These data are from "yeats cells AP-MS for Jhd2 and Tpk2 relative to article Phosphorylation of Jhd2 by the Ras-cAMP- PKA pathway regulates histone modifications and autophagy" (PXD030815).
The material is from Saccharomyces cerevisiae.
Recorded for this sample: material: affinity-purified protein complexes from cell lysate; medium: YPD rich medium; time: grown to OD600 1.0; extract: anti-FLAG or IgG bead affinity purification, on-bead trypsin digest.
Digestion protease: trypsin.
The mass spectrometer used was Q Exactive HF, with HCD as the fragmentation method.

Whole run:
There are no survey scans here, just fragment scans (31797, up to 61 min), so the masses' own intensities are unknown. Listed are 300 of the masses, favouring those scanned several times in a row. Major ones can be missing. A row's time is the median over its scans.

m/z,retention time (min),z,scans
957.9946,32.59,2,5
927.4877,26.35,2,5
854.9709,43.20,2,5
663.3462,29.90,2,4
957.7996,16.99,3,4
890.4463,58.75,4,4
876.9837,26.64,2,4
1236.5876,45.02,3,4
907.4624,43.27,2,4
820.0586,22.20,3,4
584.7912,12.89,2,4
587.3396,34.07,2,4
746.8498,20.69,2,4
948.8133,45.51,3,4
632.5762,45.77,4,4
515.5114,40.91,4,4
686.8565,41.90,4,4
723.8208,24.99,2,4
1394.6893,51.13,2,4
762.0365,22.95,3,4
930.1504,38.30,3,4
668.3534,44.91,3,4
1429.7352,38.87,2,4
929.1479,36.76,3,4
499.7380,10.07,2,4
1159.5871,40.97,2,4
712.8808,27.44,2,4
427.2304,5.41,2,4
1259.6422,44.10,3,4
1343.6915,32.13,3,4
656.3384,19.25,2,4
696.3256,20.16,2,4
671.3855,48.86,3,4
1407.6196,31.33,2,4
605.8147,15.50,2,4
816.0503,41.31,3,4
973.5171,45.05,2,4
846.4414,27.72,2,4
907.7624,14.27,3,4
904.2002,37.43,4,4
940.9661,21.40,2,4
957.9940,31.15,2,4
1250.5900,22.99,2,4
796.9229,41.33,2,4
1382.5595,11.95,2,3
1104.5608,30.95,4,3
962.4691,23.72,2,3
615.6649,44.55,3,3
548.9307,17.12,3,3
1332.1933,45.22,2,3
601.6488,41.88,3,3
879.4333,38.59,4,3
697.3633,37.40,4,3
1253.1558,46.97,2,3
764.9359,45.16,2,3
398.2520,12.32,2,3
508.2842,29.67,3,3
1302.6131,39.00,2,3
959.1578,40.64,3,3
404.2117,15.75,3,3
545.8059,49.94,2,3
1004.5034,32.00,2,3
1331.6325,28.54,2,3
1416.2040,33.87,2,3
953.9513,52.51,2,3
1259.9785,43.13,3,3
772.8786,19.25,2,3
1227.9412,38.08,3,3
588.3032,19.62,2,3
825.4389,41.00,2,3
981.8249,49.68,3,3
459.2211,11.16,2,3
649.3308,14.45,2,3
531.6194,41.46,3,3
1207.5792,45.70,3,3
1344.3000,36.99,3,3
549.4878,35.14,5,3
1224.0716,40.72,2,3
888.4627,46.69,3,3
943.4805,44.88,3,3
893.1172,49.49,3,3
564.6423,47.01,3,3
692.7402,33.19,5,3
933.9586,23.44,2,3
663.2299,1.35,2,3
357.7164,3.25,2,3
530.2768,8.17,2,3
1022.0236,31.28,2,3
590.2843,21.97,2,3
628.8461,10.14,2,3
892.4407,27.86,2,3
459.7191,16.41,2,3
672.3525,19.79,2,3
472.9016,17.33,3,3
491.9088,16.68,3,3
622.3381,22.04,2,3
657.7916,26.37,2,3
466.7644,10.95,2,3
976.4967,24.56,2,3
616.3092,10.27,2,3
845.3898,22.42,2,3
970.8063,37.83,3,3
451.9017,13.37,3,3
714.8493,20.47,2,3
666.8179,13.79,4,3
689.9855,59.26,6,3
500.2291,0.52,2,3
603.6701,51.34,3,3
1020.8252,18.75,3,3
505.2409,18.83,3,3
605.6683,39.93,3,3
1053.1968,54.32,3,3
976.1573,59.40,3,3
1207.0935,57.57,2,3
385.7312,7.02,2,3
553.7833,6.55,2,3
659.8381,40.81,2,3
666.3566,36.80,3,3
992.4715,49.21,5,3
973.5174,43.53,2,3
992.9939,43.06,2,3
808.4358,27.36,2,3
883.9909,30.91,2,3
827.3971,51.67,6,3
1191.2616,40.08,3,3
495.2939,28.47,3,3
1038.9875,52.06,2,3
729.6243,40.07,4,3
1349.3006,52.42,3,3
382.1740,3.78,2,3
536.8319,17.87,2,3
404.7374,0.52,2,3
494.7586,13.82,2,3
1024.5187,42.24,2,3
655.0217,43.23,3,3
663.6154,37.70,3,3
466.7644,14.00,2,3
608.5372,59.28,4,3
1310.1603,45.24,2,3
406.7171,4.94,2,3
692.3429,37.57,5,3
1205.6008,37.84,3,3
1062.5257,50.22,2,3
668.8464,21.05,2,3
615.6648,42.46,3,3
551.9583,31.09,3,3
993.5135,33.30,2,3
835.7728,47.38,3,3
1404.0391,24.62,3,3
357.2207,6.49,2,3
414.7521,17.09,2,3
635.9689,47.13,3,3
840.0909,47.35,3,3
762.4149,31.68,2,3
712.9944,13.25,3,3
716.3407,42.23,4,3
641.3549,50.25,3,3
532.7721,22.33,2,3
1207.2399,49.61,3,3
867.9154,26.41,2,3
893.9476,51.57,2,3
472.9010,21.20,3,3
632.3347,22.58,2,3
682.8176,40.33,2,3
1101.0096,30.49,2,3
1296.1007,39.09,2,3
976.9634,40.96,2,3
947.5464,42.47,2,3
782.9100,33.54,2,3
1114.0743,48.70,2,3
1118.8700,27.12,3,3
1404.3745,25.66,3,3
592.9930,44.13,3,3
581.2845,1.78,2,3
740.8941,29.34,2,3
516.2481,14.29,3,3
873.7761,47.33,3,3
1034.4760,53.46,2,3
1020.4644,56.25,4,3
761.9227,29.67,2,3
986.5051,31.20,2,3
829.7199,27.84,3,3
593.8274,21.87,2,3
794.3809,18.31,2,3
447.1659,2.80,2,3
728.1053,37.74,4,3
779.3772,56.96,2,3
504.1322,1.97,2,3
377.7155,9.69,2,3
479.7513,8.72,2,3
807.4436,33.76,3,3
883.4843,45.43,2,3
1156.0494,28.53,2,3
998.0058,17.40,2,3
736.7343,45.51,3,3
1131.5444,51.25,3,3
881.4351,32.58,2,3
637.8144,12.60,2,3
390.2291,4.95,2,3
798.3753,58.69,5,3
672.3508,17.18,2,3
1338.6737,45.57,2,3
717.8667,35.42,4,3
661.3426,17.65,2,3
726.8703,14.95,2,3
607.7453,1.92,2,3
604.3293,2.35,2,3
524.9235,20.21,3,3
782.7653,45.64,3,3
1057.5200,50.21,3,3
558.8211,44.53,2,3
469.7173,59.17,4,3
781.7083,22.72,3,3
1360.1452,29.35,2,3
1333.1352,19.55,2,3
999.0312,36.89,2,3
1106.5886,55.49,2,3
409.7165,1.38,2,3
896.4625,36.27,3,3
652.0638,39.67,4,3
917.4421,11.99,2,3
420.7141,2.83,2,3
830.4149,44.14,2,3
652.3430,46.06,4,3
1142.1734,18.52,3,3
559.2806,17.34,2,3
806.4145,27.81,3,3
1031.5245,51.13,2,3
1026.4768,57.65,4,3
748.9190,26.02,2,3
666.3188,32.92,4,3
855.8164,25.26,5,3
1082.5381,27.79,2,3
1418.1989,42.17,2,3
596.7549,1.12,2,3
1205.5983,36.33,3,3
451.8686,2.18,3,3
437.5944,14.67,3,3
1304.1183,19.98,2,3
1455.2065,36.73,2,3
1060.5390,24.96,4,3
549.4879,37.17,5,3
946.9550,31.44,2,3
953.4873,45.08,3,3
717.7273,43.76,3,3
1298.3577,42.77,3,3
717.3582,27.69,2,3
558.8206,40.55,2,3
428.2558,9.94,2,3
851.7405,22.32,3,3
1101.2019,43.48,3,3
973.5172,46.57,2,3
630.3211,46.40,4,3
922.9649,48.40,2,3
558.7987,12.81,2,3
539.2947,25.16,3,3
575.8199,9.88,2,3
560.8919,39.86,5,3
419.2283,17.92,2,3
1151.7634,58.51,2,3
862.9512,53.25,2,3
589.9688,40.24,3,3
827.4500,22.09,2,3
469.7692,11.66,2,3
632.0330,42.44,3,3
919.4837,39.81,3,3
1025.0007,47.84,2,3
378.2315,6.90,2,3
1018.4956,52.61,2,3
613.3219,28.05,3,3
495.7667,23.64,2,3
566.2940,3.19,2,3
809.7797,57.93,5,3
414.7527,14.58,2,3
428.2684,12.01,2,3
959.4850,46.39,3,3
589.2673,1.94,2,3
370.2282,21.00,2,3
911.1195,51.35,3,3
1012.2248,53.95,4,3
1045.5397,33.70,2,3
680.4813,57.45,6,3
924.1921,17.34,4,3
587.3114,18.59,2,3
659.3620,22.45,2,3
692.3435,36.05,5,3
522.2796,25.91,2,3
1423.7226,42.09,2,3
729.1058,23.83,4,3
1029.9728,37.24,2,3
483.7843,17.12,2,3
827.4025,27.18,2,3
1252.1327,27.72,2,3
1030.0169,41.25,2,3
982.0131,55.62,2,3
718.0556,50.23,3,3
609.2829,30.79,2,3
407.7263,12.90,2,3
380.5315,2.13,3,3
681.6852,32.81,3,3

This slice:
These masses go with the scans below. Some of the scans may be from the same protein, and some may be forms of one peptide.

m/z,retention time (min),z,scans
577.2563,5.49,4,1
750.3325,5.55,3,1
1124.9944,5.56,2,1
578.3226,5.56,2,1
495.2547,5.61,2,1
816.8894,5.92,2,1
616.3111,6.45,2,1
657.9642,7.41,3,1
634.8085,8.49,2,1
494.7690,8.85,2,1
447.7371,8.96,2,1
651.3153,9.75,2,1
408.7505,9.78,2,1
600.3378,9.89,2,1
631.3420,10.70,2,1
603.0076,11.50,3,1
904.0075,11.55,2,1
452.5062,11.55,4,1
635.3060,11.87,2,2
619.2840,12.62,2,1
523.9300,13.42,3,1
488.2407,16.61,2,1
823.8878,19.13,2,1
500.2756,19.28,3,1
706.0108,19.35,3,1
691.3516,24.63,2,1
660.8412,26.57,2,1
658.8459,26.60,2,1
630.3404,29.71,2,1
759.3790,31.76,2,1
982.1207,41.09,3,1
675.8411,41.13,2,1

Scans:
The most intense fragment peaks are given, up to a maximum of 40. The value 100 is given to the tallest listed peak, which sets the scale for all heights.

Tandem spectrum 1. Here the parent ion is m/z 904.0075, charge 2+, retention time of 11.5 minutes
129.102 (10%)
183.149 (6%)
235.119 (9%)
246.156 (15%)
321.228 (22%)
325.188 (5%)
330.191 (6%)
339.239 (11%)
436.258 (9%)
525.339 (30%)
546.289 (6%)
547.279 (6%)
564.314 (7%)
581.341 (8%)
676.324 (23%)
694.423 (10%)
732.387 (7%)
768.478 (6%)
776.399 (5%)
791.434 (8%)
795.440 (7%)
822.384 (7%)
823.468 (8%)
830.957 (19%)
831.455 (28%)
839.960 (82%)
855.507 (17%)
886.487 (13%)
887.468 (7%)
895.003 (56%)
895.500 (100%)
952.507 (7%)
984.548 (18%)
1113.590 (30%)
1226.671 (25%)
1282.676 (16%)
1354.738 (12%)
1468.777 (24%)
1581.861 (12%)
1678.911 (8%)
Peak assignments: 525.339 = y5, 768.478 = y7, 855.507 = y8, 984.548 = y9, 1113.590 = y10, 1226.671 = y11, 1354.738 = y12, 1468.777 = y13, 1581.861 = y14, 791.434 = y14(2+), 1678.911 = y15, 839.960 = y15(2+), 339.239 = b3, 581.341 = b5, 694.423 = b6, 823.468 = b7, 952.507 = b8, 1282.676 = b11, 795.440 = b14(2+), 830.957 = b15(2+), 129.102 = y1-18, 831.455 = y15-17(2+), 321.228 = b3-18, 436.258 = b4-17, 564.314 = b5-17, 895.003 = prec-18(2+), 895.500 = prec-17(2+), 325.188 = int PLN
Leading candidate: KPLNQLEESSRPPLAK, confident
From: Heat shock protein 42 (HSP42, Q12329)

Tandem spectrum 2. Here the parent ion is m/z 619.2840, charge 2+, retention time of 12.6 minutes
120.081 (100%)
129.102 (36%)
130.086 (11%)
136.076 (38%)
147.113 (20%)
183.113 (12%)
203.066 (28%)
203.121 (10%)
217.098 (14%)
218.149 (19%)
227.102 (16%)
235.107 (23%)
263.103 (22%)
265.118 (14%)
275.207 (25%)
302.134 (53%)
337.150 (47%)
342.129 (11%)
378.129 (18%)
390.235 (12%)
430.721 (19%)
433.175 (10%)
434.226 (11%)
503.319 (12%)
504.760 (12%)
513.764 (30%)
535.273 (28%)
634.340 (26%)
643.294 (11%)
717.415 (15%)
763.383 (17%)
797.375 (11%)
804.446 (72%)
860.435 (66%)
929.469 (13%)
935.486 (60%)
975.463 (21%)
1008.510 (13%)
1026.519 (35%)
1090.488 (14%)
Peak assignments: 147.113 = y1, 218.149 = y2, 434.226 = y4, 535.273 = y5, 634.340 = y6, 763.383 = y7, 860.435 = y8, 430.721 = y8(2+), 975.463 = y9, 1090.488 = y10, 263.103 = b2, 378.129 = b3, 129.102 = y1-18, 130.086 = y1-17, 235.107 = a2, 227.102 = int PE, 342.129 = int DPE, 643.294 = int PEVTTD, 120.081 = imm. F
Leading candidate: FDDPEVTTDAK, confident
From: Heat shock protein SSA3 (SSA3, P09435)

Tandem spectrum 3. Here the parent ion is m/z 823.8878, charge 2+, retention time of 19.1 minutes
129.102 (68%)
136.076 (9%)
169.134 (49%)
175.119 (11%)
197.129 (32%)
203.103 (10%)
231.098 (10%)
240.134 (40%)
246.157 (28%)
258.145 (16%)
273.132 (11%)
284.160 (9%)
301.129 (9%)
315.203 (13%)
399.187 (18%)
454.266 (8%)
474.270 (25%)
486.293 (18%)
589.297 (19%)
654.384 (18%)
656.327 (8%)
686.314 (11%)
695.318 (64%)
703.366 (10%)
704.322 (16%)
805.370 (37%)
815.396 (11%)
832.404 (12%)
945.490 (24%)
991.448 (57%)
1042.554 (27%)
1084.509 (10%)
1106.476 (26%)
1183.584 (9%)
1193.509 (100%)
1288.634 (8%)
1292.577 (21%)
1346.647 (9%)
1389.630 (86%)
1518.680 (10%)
Peak assignments: 315.203 = y3, 703.366 = y7, 832.404 = y8, 945.490 = y9, 1288.634 = y12, 231.098 = b2, 129.102 = y1-18, 203.103 = a2
Leading candidate: TEQDDILETEASPAK, fairly confident
From: Clathrin light chain (CLC1, P17891)

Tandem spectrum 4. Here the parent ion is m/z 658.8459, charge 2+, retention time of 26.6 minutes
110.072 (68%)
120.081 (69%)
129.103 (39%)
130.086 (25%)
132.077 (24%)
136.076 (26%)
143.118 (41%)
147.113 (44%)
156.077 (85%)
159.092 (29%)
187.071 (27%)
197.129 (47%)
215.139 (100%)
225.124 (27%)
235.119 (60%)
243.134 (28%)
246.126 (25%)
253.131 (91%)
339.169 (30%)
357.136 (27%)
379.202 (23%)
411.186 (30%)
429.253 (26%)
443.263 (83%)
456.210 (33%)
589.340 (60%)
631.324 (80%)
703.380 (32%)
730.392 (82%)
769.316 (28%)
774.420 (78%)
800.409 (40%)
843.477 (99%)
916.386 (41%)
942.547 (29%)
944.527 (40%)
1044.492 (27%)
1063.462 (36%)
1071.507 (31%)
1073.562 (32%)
Peak assignments: 147.113 = y1, 379.202 = y3, 589.340 = y5, 703.380 = y6, 774.420 = y7, 944.527 = y9, 1073.562 = y10, 243.134 = b2, 129.103 = y1-18, 130.086 = y1-17, 225.124 = b2-18, 411.186 = b4-18, 215.139 = a2
Leading candidate: ELEGIANPIMTK isolated at M+1, fairly confident
From: Heat shock protein SSA3 (SSA3, P09435)

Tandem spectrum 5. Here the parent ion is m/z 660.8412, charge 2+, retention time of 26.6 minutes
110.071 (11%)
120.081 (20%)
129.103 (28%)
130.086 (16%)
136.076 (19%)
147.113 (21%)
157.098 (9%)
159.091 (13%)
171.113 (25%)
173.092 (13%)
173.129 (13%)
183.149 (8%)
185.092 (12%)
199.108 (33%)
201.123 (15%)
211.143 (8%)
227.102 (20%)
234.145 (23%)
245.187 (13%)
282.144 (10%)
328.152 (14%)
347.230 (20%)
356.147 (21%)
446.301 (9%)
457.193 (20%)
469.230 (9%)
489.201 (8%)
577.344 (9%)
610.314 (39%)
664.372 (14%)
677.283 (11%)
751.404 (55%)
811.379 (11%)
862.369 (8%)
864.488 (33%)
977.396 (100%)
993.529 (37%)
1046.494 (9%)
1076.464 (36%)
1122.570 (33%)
Peak assignments: 147.113 = y1, 234.145 = y2, 347.230 = y3, 446.301 = y4, 577.344 = y5, 664.372 = y6, 751.404 = y7, 864.488 = y8, 993.529 = y9, 1122.570 = y10, 610.314 = y11(2+), 199.108 = b2, 328.152 = b3, 457.193 = b4, 129.103 = y1-18, 130.086 = y1-17, 171.113 = a2, 173.129 = int IS-28, 201.123 = int IS, 227.102 = int PE, 356.147 = int PEE, 469.230 = int PEEI
Leading candidate: TPEEISSMVLSK, confident
From: Heat shock protein SSA3 (SSA3, P09435)

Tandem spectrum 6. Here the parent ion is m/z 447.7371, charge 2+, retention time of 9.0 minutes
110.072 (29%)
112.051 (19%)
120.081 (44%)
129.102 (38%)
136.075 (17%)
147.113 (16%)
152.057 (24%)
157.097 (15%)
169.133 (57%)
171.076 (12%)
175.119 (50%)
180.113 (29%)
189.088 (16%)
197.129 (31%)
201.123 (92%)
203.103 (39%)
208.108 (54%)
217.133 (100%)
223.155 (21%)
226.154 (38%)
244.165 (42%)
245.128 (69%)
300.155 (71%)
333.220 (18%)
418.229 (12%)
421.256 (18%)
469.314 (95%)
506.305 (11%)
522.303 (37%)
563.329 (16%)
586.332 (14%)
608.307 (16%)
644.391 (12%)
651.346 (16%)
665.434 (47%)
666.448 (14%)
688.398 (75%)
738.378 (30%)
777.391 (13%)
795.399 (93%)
Peak assignments: 175.119 = y1, 522.303 = y4, 651.346 = y5, 738.378 = y6, 795.399 = y7, 157.097 = b2, 777.391 = y7-18, 129.102 = a2, 136.075 = imm. Y
Leading candidate: VGSEALYR, confident
From: Glucan 1,3-beta-glucosidase (BGL2, P15703)

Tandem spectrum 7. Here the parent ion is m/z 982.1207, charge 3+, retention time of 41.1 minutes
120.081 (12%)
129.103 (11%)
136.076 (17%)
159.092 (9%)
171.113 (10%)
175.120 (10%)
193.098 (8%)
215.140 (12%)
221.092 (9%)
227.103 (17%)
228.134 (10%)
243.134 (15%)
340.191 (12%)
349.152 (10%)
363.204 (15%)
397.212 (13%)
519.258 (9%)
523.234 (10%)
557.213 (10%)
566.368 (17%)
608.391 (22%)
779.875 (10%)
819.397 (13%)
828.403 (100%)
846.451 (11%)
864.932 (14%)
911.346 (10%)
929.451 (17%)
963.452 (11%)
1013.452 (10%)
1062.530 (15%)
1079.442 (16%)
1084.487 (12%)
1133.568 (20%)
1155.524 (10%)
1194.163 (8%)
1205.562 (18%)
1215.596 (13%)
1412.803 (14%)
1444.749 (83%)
Peak assignments: 175.120 = y1, 1013.452 = y8, 1084.487 = y9, 1155.524 = y10, 243.134 = b2, 397.212 = b4-18, 215.140 = a2, 136.076 = imm. Y, 159.092 = imm. W
Leading candidate: LETASQETIDWLDASQAASTDEYKDR isolated at M+1, tentative
From: Heat shock protein SSA3 (SSA3, P09435), if the peptide is right

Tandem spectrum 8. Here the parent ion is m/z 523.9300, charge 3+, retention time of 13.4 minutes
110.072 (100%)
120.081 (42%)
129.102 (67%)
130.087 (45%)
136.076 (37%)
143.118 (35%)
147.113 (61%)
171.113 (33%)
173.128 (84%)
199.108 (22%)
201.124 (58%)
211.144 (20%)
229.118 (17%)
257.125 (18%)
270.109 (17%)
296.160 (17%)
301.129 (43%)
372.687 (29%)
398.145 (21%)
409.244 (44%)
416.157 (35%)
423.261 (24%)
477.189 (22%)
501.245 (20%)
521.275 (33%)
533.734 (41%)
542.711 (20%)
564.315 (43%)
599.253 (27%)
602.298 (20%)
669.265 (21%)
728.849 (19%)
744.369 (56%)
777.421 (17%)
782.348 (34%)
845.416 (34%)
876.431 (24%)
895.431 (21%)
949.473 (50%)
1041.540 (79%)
Peak assignments: 147.113 = y1, 1041.540 = y9, 521.275 = y9(2+), 728.849 = y12(2+), 229.118 = b2, 533.734 = b9(2+), 599.253 = b10(2+), 129.102 = y1-18, 130.087 = y1-17, 782.348 = b7-18, 201.124 = a2, 416.157 = int DYH, 669.265 = int PSSHEM, 110.072 = imm. H, 136.076 = imm. Y
Leading candidate: IDYHPSSHEMLIK, confident
From: Heat shock protein 42 (HSP42, Q12329)

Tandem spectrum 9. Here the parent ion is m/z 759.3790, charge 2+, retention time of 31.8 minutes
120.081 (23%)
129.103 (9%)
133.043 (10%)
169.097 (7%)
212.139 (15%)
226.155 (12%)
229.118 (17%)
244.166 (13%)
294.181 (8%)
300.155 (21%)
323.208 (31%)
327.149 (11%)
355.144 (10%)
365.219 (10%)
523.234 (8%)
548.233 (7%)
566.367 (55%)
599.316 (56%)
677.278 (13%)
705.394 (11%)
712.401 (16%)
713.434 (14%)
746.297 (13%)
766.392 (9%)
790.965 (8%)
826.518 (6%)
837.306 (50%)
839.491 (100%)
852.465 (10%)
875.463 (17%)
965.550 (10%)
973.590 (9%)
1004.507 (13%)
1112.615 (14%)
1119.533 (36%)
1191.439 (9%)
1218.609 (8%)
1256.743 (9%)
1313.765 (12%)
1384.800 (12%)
Peak assignments: 599.316 = y5, 712.401 = y6, 875.463 = y7, 1004.507 = y8, 1119.533 = y9, 1218.609 = y10, 229.118 = b2, 300.155 = b3
Leading candidate: LDAVDEYIPTPER, confident
From: Elongation factor Tu, mitochondrial (TUF1, P02992)

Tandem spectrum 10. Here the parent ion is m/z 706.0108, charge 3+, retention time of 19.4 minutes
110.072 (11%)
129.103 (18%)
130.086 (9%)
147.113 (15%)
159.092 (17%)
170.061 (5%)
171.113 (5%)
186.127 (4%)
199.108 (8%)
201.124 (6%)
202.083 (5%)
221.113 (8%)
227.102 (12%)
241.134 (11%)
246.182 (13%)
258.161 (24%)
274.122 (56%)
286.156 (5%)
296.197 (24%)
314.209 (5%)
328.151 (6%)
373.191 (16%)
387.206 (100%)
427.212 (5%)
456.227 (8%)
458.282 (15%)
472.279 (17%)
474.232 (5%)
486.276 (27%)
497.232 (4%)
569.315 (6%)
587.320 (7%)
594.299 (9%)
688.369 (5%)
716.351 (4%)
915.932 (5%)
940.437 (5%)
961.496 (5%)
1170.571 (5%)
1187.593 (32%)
Peak assignments: 147.113 = y1, 961.496 = y8, 1187.593 = y10, 594.299 = y10(2+), 915.932 = y16(2+), 286.156 = b2, 129.103 = y1-18, 130.086 = y1-17, 1170.571 = y10-17, 258.161 = a2, 387.206 = a3, 199.108 = int EP-28, 202.083 = int SN, 227.102 = int EP, 328.151 = int PET, 159.092 = imm. W
Leading candidate: WVEASNLEPETQEVDKNK, tentative
From: CTP synthase 2 (URA8, P38627), if the peptide is right

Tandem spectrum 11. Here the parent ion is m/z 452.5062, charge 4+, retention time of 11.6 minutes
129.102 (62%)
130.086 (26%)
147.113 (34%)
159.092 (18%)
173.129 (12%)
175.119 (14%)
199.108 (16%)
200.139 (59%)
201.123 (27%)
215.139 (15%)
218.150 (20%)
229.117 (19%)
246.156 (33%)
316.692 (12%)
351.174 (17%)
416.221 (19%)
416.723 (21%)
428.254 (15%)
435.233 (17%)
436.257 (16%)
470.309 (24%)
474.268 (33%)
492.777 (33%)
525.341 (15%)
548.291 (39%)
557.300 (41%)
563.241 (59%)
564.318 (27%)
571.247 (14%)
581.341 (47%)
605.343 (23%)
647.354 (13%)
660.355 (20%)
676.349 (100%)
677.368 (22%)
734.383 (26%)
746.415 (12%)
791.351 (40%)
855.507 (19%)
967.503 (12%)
The same neutral mass as scan 1, in a different charge state and at about the same time. Recurring here: that scan's b5, y5 and y8.
Peak assignments: 147.113 = y1, 218.150 = y2, 525.341 = y5, 855.507 = y8, 428.254 = y8(2+), 492.777 = y9(2+), 557.300 = y10(2+), 581.341 = b5, 129.102 = y1-18, 130.086 = y1-17, 200.139 = y2-18, 201.123 = y2-17, 548.291 = y10-18(2+), 436.257 = b4-17, 564.318 = b5-17
Leading candidate: KPLNQLEESSRPPLAK, fairly confident
From: Heat shock protein 42 (HSP42, Q12329)

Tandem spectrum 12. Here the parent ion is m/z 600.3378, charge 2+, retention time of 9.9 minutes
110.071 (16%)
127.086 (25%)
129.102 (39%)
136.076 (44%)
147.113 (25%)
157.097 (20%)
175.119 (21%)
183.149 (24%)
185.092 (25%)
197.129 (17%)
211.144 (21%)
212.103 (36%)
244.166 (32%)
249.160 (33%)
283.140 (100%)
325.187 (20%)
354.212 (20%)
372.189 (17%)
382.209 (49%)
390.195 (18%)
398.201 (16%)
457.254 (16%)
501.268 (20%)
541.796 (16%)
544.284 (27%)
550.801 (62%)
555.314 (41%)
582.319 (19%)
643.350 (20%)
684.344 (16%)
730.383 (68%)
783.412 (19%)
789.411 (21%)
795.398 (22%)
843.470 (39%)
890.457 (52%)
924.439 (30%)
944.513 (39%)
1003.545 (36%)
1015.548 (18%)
Peak assignments: 175.119 = y1, 789.411 = y6, 890.457 = y7, 1003.545 = y8, 550.801 = y9(2+), 197.129 = b2, 541.796 = y9-18(2+)
Leading candidate: VPLTLEDKER, confident
From: CTP synthase 2 (URA8, P38627)

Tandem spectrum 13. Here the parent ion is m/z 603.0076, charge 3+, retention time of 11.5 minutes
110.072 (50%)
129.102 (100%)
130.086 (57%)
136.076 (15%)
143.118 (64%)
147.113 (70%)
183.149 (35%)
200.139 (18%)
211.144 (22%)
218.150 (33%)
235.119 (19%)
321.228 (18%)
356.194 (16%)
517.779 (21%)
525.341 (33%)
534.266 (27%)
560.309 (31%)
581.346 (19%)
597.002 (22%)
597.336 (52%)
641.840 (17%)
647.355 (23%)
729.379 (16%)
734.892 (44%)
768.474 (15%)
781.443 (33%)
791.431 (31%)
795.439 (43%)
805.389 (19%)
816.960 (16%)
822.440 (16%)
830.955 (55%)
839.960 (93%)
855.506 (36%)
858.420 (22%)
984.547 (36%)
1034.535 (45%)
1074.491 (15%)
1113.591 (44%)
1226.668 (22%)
Same neutral mass as scan 1, in a different charge state and at about the same time. Recurring here: scan 1's y5, y7, y8, y9, y10, y11, y14(2+) and y15(2+).
Peak assignments: 147.113 = y1, 218.150 = y2, 525.341 = y5, 768.474 = y7, 855.506 = y8, 984.547 = y9, 1113.591 = y10, 1226.668 = y11, 734.892 = y13(2+), 791.431 = y14(2+), 839.960 = y15(2+), 560.309 = y15(3+), 581.346 = b5, 641.840 = b11(2+), 795.439 = b14(2+), 830.955 = b15(2+), 129.102 = y1-18, 130.086 = y1-17, 200.139 = y2-18, 321.228 = b3-18, 822.440 = b15-17(2+), 597.002 = prec-18(3+), 597.336 = prec-17(3+), 183.149 = int PL-28, 211.144 = int PL, 356.194 = int LNQ
Leading candidate: KPLNQLEESSRPPLAK, confident
From: Heat shock protein 42 (HSP42, Q12329)

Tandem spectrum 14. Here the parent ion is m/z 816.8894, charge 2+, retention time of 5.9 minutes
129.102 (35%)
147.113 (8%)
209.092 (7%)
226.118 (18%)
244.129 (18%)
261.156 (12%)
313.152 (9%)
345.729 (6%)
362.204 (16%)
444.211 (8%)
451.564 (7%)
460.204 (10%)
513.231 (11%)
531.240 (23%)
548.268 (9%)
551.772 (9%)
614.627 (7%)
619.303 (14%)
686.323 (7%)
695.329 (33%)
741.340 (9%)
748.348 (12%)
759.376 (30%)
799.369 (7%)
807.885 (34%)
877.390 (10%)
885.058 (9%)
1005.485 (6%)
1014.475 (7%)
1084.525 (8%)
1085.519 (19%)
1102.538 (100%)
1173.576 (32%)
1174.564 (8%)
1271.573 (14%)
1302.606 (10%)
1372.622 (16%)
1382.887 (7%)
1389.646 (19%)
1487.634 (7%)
Peak assignments: 147.113 = y1, 261.156 = y2, 362.204 = y3, 548.268 = y5, 619.303 = y6, 748.348 = y7, 877.390 = y8, 1005.485 = y9, 1102.538 = y10, 551.772 = y10(2+), 1173.576 = y11, 1302.606 = y12, 1389.646 = y13, 695.329 = y13(2+), 759.376 = y14(2+), 244.129 = b2, 460.204 = b4, 531.240 = b5, 1014.475 = b9, 1085.519 = b10, 1271.573 = b12, 1372.622 = b13, 129.102 = y1-18, 1084.525 = y10-18, 686.323 = y13-18(2+), 226.118 = b2-18, 313.152 = b3-18, 513.231 = b5-18, 807.885 = prec-18(2+)
Leading candidate: DKSEAPKEEAGETNK, confident
From: Heat shock protein 42 (HSP42, Q12329)

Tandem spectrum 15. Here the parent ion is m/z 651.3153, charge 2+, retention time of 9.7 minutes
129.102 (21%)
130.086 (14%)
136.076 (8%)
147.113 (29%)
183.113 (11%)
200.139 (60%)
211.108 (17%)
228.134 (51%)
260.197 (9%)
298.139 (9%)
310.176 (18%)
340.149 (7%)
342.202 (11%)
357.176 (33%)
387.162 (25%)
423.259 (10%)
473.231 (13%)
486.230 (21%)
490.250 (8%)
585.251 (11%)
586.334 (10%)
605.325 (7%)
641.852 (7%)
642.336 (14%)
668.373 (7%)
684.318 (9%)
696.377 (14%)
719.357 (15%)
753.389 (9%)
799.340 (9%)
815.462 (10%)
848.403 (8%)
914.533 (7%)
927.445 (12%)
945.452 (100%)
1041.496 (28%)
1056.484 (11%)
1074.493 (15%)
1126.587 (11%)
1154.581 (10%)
Peak assignments: 147.113 = y1, 490.250 = y4, 719.357 = y6, 848.403 = y7, 945.452 = y8, 473.231 = y8(2+), 1074.493 = y9, 228.134 = b2, 357.176 = b3, 684.318 = b6, 129.102 = y1-18, 130.086 = y1-17, 927.445 = y8-18, 1056.484 = y9-18, 211.108 = b2-17, 340.149 = b3-17, 200.139 = a2, 585.251 = int PETQE
Leading candidate: NLEPETQEVDK, confident
From: CTP synthase 2 (URA8, P38627)

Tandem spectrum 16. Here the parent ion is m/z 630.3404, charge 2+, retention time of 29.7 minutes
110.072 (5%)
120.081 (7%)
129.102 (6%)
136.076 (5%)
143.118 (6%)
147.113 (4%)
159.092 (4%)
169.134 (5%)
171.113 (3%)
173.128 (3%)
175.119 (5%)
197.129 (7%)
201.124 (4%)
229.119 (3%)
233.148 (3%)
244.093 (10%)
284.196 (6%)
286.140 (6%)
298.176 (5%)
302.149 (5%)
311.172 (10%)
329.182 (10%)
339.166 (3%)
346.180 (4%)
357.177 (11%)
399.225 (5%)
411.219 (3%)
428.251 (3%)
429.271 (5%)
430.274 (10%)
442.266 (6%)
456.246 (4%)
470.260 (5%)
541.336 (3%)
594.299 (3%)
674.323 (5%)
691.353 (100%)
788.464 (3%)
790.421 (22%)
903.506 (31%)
Peak assignments: 175.119 = y1, 594.299 = y6, 691.353 = y7, 346.180 = y7(2+), 790.421 = y8, 903.506 = y9, 244.093 = b3, 357.177 = b4, 470.260 = b5, 674.323 = y7-17, 339.166 = b4-18, 329.182 = a4, 442.266 = a5, 143.118 = int GI-28, 169.134 = int VP-28, 171.113 = int GI, 197.129 = int VP, 284.196 = int GIL, 286.140 = int DGI, 311.172 = int VPGG, 399.225 = int DGIL, 120.081 = imm. F
Leading candidate: ADGILVPGGFGTR, confident
From: CTP synthase 2 (URA8, P38627)

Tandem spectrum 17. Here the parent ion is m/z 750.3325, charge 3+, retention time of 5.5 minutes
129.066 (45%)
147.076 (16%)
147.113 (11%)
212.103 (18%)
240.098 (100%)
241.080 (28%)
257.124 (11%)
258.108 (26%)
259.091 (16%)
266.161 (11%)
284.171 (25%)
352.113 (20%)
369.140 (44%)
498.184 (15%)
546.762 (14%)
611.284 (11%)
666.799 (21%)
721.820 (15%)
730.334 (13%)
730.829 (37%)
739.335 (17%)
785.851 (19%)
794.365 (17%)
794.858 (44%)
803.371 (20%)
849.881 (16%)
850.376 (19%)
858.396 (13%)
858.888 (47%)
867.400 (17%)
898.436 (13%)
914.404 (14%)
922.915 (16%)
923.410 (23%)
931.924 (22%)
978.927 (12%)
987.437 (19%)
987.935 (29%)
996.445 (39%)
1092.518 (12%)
Peak assignments: 147.113 = y1, 284.171 = y2, 898.436 = y7, 1092.518 = y9, 546.762 = y9(2+), 611.284 = y10(2+), 739.335 = y12(2+), 803.371 = y13(2+), 867.400 = y14(2+), 931.924 = y15(2+), 996.445 = y16(2+), 258.108 = b2, 266.161 = y2-18, 666.799 = y11-17(2+), 730.334 = y12-18(2+), 730.829 = y12-17(2+), 794.365 = y13-18(2+), 794.858 = y13-17(2+), 858.396 = y14-18(2+), 858.888 = y14-17(2+), 922.915 = y15-18(2+), 923.410 = y15-17(2+), 987.437 = y16-18(2+), 987.935 = y16-17(2+), 240.098 = b2-18, 241.080 = b2-17, 369.140 = b3-18, 498.184 = b4-18, 257.124 = int QQ, 259.091 = int EE
Leading candidate: EQEEQQQQEGHNNKEEHK, confident
From: RNA polymerase II degradation factor 1 (DEF1, P35732)

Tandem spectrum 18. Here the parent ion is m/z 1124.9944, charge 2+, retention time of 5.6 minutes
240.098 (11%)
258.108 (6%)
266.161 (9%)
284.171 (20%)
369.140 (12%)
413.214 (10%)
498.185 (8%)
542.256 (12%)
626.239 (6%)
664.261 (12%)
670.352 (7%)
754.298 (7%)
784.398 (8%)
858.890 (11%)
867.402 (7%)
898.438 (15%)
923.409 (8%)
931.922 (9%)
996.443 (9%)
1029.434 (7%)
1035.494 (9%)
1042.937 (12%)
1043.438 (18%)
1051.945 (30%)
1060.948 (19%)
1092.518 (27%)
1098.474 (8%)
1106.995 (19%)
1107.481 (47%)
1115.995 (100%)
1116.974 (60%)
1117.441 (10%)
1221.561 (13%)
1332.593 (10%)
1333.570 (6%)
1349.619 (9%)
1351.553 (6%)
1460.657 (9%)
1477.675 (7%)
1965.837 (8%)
The same neutral mass as scan 17, at another charge and at about the same time. Recurring here: scan 17's b2, y2, y7, y9, y14(2+), y15(2+) and y16(2+).
Peak assignments: 284.171 = y2, 413.214 = y3, 542.256 = y4, 670.352 = y5, 784.398 = y6, 898.438 = y7, 1035.494 = y8, 1092.518 = y9, 1221.561 = y10, 1349.619 = y11, 1477.675 = y12, 867.402 = y14(2+), 931.922 = y15(2+), 996.443 = y16(2+), 258.108 = b2, 1351.553 = b11, 1051.945 = b17(2+), 266.161 = y2-18, 1332.593 = y11-17, 1460.657 = y12-17, 858.890 = y14-17(2+), 923.409 = y15-17(2+), 240.098 = b2-18, 369.140 = b3-18, 498.185 = b4-18, 626.239 = b5-18, 754.298 = b6-18, 1042.937 = b17-18(2+), 1043.438 = b17-17(2+), 1115.995 = prec-18(2+)
Leading candidate: EQEEQQQQEGHNNKEEHK, confident
From: RNA polymerase II degradation factor 1 (DEF1, P35732)

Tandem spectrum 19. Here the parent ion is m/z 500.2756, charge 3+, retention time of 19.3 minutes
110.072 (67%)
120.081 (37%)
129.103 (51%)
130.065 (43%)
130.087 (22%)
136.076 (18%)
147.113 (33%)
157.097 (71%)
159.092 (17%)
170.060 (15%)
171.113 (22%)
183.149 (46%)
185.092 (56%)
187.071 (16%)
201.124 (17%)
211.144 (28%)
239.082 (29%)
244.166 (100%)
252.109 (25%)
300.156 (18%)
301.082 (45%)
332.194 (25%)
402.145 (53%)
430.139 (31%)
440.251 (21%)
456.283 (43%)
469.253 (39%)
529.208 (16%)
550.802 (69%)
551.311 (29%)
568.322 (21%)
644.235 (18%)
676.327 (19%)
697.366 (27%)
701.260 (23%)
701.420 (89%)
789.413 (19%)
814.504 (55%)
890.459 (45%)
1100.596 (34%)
Compared with scan 12, this peptide measures about 299.14 Da heavier. Recurring here: that scan's y6, y7 and y9(2+).
Peak assignments: 676.327 = y5, 789.413 = y6, 890.459 = y7, 1100.596 = y9, 550.802 = y9(2+), 171.113 = b2, 300.156 = b3
Leading candidate: LGEVPLTLEDKER, confident
From: CTP synthase 2 (URA8, P38627)

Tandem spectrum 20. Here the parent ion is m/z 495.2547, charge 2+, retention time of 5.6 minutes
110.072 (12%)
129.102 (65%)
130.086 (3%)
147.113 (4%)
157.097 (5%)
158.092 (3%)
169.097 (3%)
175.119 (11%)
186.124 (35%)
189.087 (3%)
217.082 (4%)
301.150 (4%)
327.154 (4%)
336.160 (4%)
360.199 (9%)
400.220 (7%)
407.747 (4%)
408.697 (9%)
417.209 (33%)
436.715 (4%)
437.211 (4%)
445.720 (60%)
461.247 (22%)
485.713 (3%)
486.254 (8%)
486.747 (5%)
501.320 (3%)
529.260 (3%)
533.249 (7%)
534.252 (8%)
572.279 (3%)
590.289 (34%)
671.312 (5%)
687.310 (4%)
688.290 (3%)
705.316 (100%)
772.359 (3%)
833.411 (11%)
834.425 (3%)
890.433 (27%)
Peak assignments: 175.119 = y1, 360.199 = y3, 461.247 = y4, 590.289 = y5, 705.316 = y6, 833.411 = y7, 417.209 = y7(2+), 890.433 = y8, 445.720 = y8(2+), 157.097 = b2, 400.220 = b4, 529.260 = b5, 158.092 = y1-17, 572.279 = y5-18, 687.310 = y6-18, 688.290 = y6-17, 408.697 = y7-17(2+), 436.715 = y8-18(2+), 437.211 = y8-17(2+), 129.102 = a2, 486.254 = prec-18(2+), 186.124 = int GK, 301.150 = int GKD
Leading candidate: VGKDETGQR, confident
From: CTP synthase 2 (URA8, P38627)

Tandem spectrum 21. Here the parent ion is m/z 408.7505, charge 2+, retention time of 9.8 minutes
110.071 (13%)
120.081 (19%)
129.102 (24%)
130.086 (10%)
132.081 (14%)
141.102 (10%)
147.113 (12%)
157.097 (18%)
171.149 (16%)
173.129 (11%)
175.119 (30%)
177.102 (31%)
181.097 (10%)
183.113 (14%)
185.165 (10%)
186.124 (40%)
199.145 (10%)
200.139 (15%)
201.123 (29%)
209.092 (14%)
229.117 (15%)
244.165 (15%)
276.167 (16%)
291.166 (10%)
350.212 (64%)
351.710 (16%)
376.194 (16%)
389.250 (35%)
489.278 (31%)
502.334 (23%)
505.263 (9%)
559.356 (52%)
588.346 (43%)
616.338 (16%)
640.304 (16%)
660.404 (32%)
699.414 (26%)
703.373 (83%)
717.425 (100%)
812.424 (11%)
Peak assignments: 175.119 = y1, 276.167 = y2, 389.250 = y3, 502.334 = y4, 559.356 = y5, 660.404 = y6, 717.425 = y7, 157.097 = b2, 699.414 = y7-18, 350.212 = y7-18(2+), 129.102 = a2
Leading candidate: VGTGLITR, confident
From: Elongation factor Tu, mitochondrial (TUF1, P02992)

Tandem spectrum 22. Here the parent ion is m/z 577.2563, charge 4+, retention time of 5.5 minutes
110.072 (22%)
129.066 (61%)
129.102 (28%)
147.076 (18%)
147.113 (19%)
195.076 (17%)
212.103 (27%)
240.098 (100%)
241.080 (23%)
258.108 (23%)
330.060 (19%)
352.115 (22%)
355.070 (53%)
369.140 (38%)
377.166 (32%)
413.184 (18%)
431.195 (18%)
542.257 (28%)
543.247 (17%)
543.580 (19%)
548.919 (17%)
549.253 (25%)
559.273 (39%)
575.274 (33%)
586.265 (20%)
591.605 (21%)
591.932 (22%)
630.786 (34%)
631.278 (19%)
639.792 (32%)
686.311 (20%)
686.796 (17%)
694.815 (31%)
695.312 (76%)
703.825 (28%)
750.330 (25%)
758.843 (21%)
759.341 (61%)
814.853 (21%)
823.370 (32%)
Peak assignments: 147.113 = y1, 542.257 = y4, 575.274 = y9(2+), 639.792 = y10(2+), 703.825 = y11(2+), 258.108 = b2, 129.102 = y1-18, 630.786 = y10-18(2+), 631.278 = y10-17(2+), 694.815 = y11-18(2+), 695.312 = y11-17(2+), 758.843 = y12-18(2+), 759.341 = y12-17(2+), 823.370 = y13-17(2+), 240.098 = b2-18, 241.080 = b2-17, 369.140 = b3-18, 110.072 = imm. H
Leading candidate: EQEEQQQQEGH(cam)NNKEEHK, doubtful / EQEEQQQQEGHNNK(cam)EEHK, doubtful
These differ only in where the modification sits.
From: RNA polymerase II degradation factor 1 (DEF1, P35732), if the peptide is right

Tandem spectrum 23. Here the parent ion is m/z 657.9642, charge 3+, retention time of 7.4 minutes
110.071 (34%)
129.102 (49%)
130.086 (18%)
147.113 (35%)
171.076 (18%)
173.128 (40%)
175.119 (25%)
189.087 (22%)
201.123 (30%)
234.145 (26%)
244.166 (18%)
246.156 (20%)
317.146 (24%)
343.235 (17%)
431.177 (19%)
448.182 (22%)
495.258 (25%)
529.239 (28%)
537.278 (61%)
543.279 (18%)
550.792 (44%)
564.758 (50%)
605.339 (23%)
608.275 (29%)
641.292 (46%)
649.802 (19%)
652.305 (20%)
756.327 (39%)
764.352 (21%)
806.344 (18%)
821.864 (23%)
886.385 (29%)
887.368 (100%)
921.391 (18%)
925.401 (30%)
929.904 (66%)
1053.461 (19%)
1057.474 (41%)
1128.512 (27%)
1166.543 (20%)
Peak assignments: 147.113 = y1, 234.145 = y2, 495.258 = y4, 925.401 = y8, 1053.461 = y9, 1166.543 = y10, 652.305 = y11(2+), 764.352 = y13(2+), 821.864 = y14(2+), 886.385 = y15(2+), 929.904 = y16(2+), 201.123 = b2, 806.344 = b7, 129.102 = y1-18, 130.086 = y1-17, 921.391 = y16-17(2+), 173.128 = a2, 110.071 = imm. H
Leading candidate: LSEDSHHLQSNNDNFSK, confident
From: Tropomyosin-1 (TPM1, P17536)

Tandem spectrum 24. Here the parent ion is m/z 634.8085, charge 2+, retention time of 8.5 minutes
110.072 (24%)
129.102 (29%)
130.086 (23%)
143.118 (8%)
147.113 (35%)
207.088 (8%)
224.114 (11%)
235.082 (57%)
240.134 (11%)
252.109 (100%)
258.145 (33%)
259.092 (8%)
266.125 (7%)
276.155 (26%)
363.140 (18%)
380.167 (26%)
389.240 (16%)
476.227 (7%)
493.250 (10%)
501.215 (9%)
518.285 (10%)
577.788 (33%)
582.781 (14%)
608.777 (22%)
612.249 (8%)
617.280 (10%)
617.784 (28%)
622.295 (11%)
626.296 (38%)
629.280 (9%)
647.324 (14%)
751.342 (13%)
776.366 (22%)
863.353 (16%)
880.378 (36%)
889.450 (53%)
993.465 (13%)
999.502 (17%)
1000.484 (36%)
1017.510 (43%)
Peak assignments: 147.113 = y1, 276.155 = y2, 389.240 = y3, 518.285 = y4, 647.324 = y5, 776.366 = y6, 889.450 = y7, 1017.510 = y8, 577.788 = y9(2+), 252.109 = b2, 380.167 = b3, 493.250 = b4, 622.295 = b5, 751.342 = b6, 880.378 = b7, 993.465 = b8, 129.102 = y1-18, 130.086 = y1-17, 258.145 = y2-18, 999.502 = y8-18, 1000.484 = y8-17, 235.082 = b2-17, 363.140 = b3-17, 476.227 = b4-17, 863.353 = b7-17, 224.114 = a2, 626.296 = prec-17(2+), 259.092 = int EE, 266.125 = int HQ, 501.215 = int LEEE, 110.072 = imm. H
Leading candidate: NHQLEEEIEK, confident
From: Tropomyosin-1 (TPM1, P17536)

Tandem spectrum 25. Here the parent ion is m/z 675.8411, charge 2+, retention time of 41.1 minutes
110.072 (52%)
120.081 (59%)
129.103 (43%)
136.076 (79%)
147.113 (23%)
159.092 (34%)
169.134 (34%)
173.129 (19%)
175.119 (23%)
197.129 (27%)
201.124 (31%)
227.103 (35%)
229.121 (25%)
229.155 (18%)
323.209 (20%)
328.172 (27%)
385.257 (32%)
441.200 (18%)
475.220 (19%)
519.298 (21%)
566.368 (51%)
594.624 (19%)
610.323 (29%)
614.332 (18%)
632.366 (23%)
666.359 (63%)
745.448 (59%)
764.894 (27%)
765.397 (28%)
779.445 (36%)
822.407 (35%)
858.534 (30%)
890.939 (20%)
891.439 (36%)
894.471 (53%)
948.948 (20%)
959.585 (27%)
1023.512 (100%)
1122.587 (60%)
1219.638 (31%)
Peak assignments: 175.119 = y1, 519.298 = y5, 666.359 = y6, 779.445 = y7, 894.471 = y8, 1023.512 = y9, 1122.587 = y10, 1219.638 = y11, 610.323 = y11(2+), 328.172 = b3, 441.200 = int PVED, 120.081 = imm. F
Leading candidate: MPVEDIFSISGR, confident
From: Elongation factor Tu, mitochondrial (TUF1, P02992)

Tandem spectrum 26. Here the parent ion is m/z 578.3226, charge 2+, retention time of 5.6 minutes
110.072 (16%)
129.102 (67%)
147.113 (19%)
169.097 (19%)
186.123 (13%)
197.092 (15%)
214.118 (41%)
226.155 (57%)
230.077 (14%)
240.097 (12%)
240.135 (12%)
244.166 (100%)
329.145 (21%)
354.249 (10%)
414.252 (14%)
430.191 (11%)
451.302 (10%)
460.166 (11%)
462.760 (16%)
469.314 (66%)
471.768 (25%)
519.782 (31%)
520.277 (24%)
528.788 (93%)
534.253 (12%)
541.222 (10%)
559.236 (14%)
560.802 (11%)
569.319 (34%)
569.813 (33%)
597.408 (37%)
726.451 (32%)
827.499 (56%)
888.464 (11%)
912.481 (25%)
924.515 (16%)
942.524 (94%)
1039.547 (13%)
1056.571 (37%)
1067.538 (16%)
Peak assignments: 147.113 = y1, 244.166 = y2, 469.314 = y4, 597.408 = y5, 726.451 = y6, 827.499 = y7, 414.252 = y7(2+), 942.524 = y8, 471.768 = y8(2+), 1056.571 = y9, 528.788 = y9(2+), 214.118 = b2, 329.145 = b3, 430.191 = b4, 559.236 = b5, 912.481 = b8, 129.102 = y1-18, 226.155 = y2-18, 354.249 = y3-18, 451.302 = y4-18, 924.515 = y8-18, 462.760 = y8-18(2+), 1039.547 = y9-17, 519.782 = y9-18(2+), 520.277 = y9-17(2+), 197.092 = b2-17, 541.222 = b5-18, 186.123 = a2, 569.319 = prec-18(2+), 569.813 = prec-17(2+), 230.077 = int ND, 460.166 = int NDTE
Leading candidate: VNDTEKPKPK, confident
From: Heat shock protein 42 (HSP42, Q12329)

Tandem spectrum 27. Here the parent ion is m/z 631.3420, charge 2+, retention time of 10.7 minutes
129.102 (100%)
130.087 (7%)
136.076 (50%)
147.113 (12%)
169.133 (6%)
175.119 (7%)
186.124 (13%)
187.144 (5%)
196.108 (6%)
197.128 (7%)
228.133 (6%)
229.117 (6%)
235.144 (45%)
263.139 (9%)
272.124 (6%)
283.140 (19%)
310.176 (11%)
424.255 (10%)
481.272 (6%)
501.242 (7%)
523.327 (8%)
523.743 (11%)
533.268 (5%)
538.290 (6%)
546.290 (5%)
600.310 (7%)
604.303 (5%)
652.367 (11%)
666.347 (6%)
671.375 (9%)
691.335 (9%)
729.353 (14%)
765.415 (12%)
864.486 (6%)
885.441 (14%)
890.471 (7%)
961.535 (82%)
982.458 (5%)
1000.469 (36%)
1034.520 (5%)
Peak assignments: 147.113 = y1, 310.176 = y2, 538.290 = y4, 666.347 = y5, 765.415 = y6, 864.486 = y7, 961.535 = y8, 481.272 = y8(2+), 129.102 = y1-18, 130.087 = y1-17, 283.140 = b3-18, 424.255 = int PVVQ, 523.327 = int PVVQV, 652.367 = int PVVQVE, 136.076 = imm. Y
Leading candidate: DGKPVVQVEYK, confident
From: Heat shock protein SSA3 (SSA3, P09435)

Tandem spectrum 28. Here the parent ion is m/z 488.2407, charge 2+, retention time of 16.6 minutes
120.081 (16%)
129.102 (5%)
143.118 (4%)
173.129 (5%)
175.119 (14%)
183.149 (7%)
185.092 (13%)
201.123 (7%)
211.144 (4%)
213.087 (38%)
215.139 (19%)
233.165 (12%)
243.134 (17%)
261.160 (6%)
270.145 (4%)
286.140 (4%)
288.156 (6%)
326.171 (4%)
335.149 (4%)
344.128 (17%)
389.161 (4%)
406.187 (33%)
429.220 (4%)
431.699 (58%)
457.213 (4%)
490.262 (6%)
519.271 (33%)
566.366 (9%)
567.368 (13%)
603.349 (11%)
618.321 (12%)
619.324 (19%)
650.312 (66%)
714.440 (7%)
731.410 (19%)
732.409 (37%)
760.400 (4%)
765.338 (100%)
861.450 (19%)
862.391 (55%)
Peak assignments: 175.119 = y1, 335.149 = y2, 406.187 = y3, 519.271 = y4, 650.312 = y5, 765.338 = y6, 862.391 = y7, 431.699 = y7(2+), 211.144 = b2, 326.171 = b3, 457.213 = b4, 389.161 = y3-17, 183.149 = a2, 429.220 = a4, 185.092 = int PD-28, 213.087 = int PD, 344.128 = int PDM
Leading candidate: IPDMIAC(cam)R, confident
From: CTP synthase 2 (URA8, P38627)

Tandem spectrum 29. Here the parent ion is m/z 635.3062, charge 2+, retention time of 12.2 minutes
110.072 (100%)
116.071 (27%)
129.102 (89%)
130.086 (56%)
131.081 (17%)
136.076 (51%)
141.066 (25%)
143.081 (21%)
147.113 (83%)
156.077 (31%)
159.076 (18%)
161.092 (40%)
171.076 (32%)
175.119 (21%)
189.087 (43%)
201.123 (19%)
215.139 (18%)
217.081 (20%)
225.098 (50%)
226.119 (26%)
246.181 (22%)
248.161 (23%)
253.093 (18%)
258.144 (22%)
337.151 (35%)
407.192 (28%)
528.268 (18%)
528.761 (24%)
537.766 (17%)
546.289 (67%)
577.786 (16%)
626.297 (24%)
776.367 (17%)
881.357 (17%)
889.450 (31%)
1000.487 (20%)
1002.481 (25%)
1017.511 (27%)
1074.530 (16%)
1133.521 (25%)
Relative to scan 24, the neutral mass is about 1.00 Da heavier. Shared peaks include scan 24's y1, y6, y7, y8 and y9(2+). Shifted by that mass: scan 24's b7 to 881.357.
Peak assignments: 147.113 = y1, 776.367 = y6, 889.450 = y7, 1017.511 = y8, 577.786 = y9(2+), 253.093 = b2, 881.357 = b7, 129.102 = y1-18, 130.086 = y1-17, 258.144 = y2-18, 1000.487 = y8-17, 225.098 = a2, 626.297 = prec-18(2+), 110.072 = imm. H
Leading candidate: N(deam)HQLEEEIEK, fairly confident
From: Tropomyosin-1 (TPM1, P17536)

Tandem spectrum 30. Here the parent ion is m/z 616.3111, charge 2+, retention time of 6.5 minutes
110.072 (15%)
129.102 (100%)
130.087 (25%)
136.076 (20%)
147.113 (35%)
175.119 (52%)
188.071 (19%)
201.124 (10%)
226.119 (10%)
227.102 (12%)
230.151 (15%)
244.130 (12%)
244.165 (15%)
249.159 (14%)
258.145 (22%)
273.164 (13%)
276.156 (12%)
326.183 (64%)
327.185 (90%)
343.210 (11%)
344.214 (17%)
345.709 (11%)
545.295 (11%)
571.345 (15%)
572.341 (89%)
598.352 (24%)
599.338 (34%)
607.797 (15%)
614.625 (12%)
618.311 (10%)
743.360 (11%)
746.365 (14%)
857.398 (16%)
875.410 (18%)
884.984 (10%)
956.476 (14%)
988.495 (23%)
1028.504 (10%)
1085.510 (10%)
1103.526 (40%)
Peak assignments: 147.113 = y1, 276.156 = y2, 618.311 = y5, 746.365 = y6, 875.410 = y7, 988.495 = y8, 1103.526 = y9, 244.130 = b2, 743.360 = b6, 857.398 = b7, 956.476 = b8, 1085.510 = b9, 129.102 = y1-18, 130.087 = y1-17, 258.145 = y2-18, 226.119 = b2-18, 227.102 = b2-17, 607.797 = prec-17(2+)
Leading candidate: KDLEQENVEK, confident
From: Tropomyosin-1 (TPM1, P17536)

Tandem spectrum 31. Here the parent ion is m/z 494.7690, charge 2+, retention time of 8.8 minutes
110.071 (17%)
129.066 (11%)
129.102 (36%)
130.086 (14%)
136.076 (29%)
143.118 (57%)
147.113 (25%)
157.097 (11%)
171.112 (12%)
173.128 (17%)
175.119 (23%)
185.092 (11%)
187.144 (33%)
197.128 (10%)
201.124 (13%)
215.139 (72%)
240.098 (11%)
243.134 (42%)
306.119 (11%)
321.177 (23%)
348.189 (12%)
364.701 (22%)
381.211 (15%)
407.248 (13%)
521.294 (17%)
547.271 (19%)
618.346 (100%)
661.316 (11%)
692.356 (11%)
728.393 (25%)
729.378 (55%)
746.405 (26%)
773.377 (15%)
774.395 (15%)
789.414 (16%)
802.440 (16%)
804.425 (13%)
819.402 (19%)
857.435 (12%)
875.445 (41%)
Peak assignments: 147.113 = y1, 321.177 = y3, 521.294 = y5, 618.346 = y6, 746.405 = y7, 875.445 = y8, 243.134 = b2, 129.102 = y1-18, 130.086 = y1-17, 728.393 = y7-18, 729.378 = y7-17, 364.701 = y7-18(2+), 857.435 = y8-18, 215.139 = a2, 157.097 = int PS-28, 173.128 = int SL-28, 185.092 = int PS, 201.124 = int SL
Leading candidate: IEQPSLSSK, confident
From: RNA polymerase II degradation factor 1 (DEF1, P35732)

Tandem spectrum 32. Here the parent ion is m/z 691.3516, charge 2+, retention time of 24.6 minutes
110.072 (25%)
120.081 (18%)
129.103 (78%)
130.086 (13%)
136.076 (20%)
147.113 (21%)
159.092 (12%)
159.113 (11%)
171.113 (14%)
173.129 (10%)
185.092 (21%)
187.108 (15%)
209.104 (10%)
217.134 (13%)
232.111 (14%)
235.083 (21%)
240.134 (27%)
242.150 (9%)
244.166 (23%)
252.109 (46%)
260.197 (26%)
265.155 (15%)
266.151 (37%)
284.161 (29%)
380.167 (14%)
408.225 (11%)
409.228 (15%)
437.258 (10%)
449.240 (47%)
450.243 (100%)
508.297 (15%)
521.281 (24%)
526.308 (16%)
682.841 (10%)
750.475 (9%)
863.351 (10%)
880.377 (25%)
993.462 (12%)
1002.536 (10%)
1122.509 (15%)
Against scan 24, the neutral mass is about 113.09 Da heavier. Shared peaks include scan 24's b2, b3, b7 and b8. Moved by the same mass: scan 24's y1 to 260.197 (y2 here), y7 to 1002.536 (y8 here).
Peak assignments: 260.197 = y2, 1002.536 = y8, 252.109 = b2, 380.167 = b3, 880.377 = b7, 993.462 = b8, 1122.509 = b9, 235.083 = b2-17, 863.351 = b7-17, 682.841 = prec-17(2+), 110.072 = imm. H
Leading candidate: NHQLEEEIEKL, confident
From: Tropomyosin-1 (TPM1, P17536)

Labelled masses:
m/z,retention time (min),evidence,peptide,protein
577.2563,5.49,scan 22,EQEEQQQQEGH(cam)NNKEEHK (only a guess),"DEF1, if the peptide is right"
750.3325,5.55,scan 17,EQEEQQQQEGHNNKEEHK,DEF1
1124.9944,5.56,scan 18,EQEEQQQQEGHNNKEEHK,DEF1
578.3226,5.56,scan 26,VNDTEKPKPK,HSP42
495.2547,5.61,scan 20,VGKDETGQR,URA8
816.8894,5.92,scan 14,DKSEAPKEEAGETNK,HSP42
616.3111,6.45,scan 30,KDLEQENVEK,TPM1
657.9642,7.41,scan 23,LSEDSHHLQSNNDNFSK,TPM1
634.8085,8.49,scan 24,NHQLEEEIEK,TPM1
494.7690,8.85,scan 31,IEQPSLSSK,DEF1
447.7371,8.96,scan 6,VGSEALYR,BGL2
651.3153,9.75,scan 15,NLEPETQEVDK,URA8
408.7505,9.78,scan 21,VGTGLITR,TUF1
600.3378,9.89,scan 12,VPLTLEDKER,URA8
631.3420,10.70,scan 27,DGKPVVQVEYK,SSA3
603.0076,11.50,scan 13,KPLNQLEESSRPPLAK,HSP42
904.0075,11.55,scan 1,KPLNQLEESSRPPLAK,HSP42
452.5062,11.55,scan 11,KPLNQLEESSRPPLAK,HSP42
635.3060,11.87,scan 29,N(deam)HQLEEEIEK,TPM1
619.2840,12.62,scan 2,FDDPEVTTDAK,SSA3
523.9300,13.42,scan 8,IDYHPSSHEMLIK,HSP42
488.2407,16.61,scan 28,IPDMIAC(cam)R,URA8
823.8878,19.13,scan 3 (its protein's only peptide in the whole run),TEQDDILETEASPAK,CLC1 (rests on one peptide)
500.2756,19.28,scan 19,LGEVPLTLEDKER,URA8
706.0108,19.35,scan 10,WVEASNLEPETQEVDKNK (uncertain),"URA8, if the peptide is right"
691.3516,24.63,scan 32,NHQLEEEIEKL,TPM1
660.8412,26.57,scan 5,TPEEISSMVLSK,SSA3
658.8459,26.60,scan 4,ELEGIANPIMTK isolated at M+1,SSA3
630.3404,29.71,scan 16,ADGILVPGGFGTR,URA8
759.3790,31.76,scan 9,LDAVDEYIPTPER,TUF1
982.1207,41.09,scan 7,LETASQETIDWLDASQAASTDEYKDR isolated at M+1 (uncertain),"SSA3, if the peptide is right"
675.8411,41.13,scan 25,MPVEDIFSISGR,TUF1

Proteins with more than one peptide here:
- Scans 1, 8, 11, 13, 14 and 26: 4 peptides of Heat shock protein 42 (HSP42, Q12329). These scans cover residues 180-194, 196-211, 271-283 and 341-350 of its 375 residues.
- Scans 2, 4, 5 and 27: 4 peptides of Heat shock protein SSA3 (SSA3, P09435). These scans cover residues 76-86, 96-106, 113-124 and 596-607 of its 649 residues. Scan 7 may belong here too.
- Scans 9, 21 and 25: 3 peptides of Elongation factor Tu, mitochondrial (TUF1, P02992). These scans cover residues 231-243, 251-262 and 427-434 of its 437 residues.
- Scans 12, 15, 16, 19, 20 and 28: 6 peptides of CTP synthase 2 (URA8, P38627). These scans cover residues 208-215, 270-282, 346-356, 369-381 and 511-519 of its 578 residues. Scan 10 may belong here too.
- Scans 17, 18 and 31: 2 peptides of RNA polymerase II degradation factor 1 (DEF1, P35732). These scans cover residues 201-218 and 220-228 of its 738 residues. Scan 22 may belong here too.
- Scans 23, 24, 29, 30 and 32: 4 peptides of Tropomyosin-1 (TPM1, P17536). These scans cover residues 30-39, 88-98 and 108-124 of its 199 residues.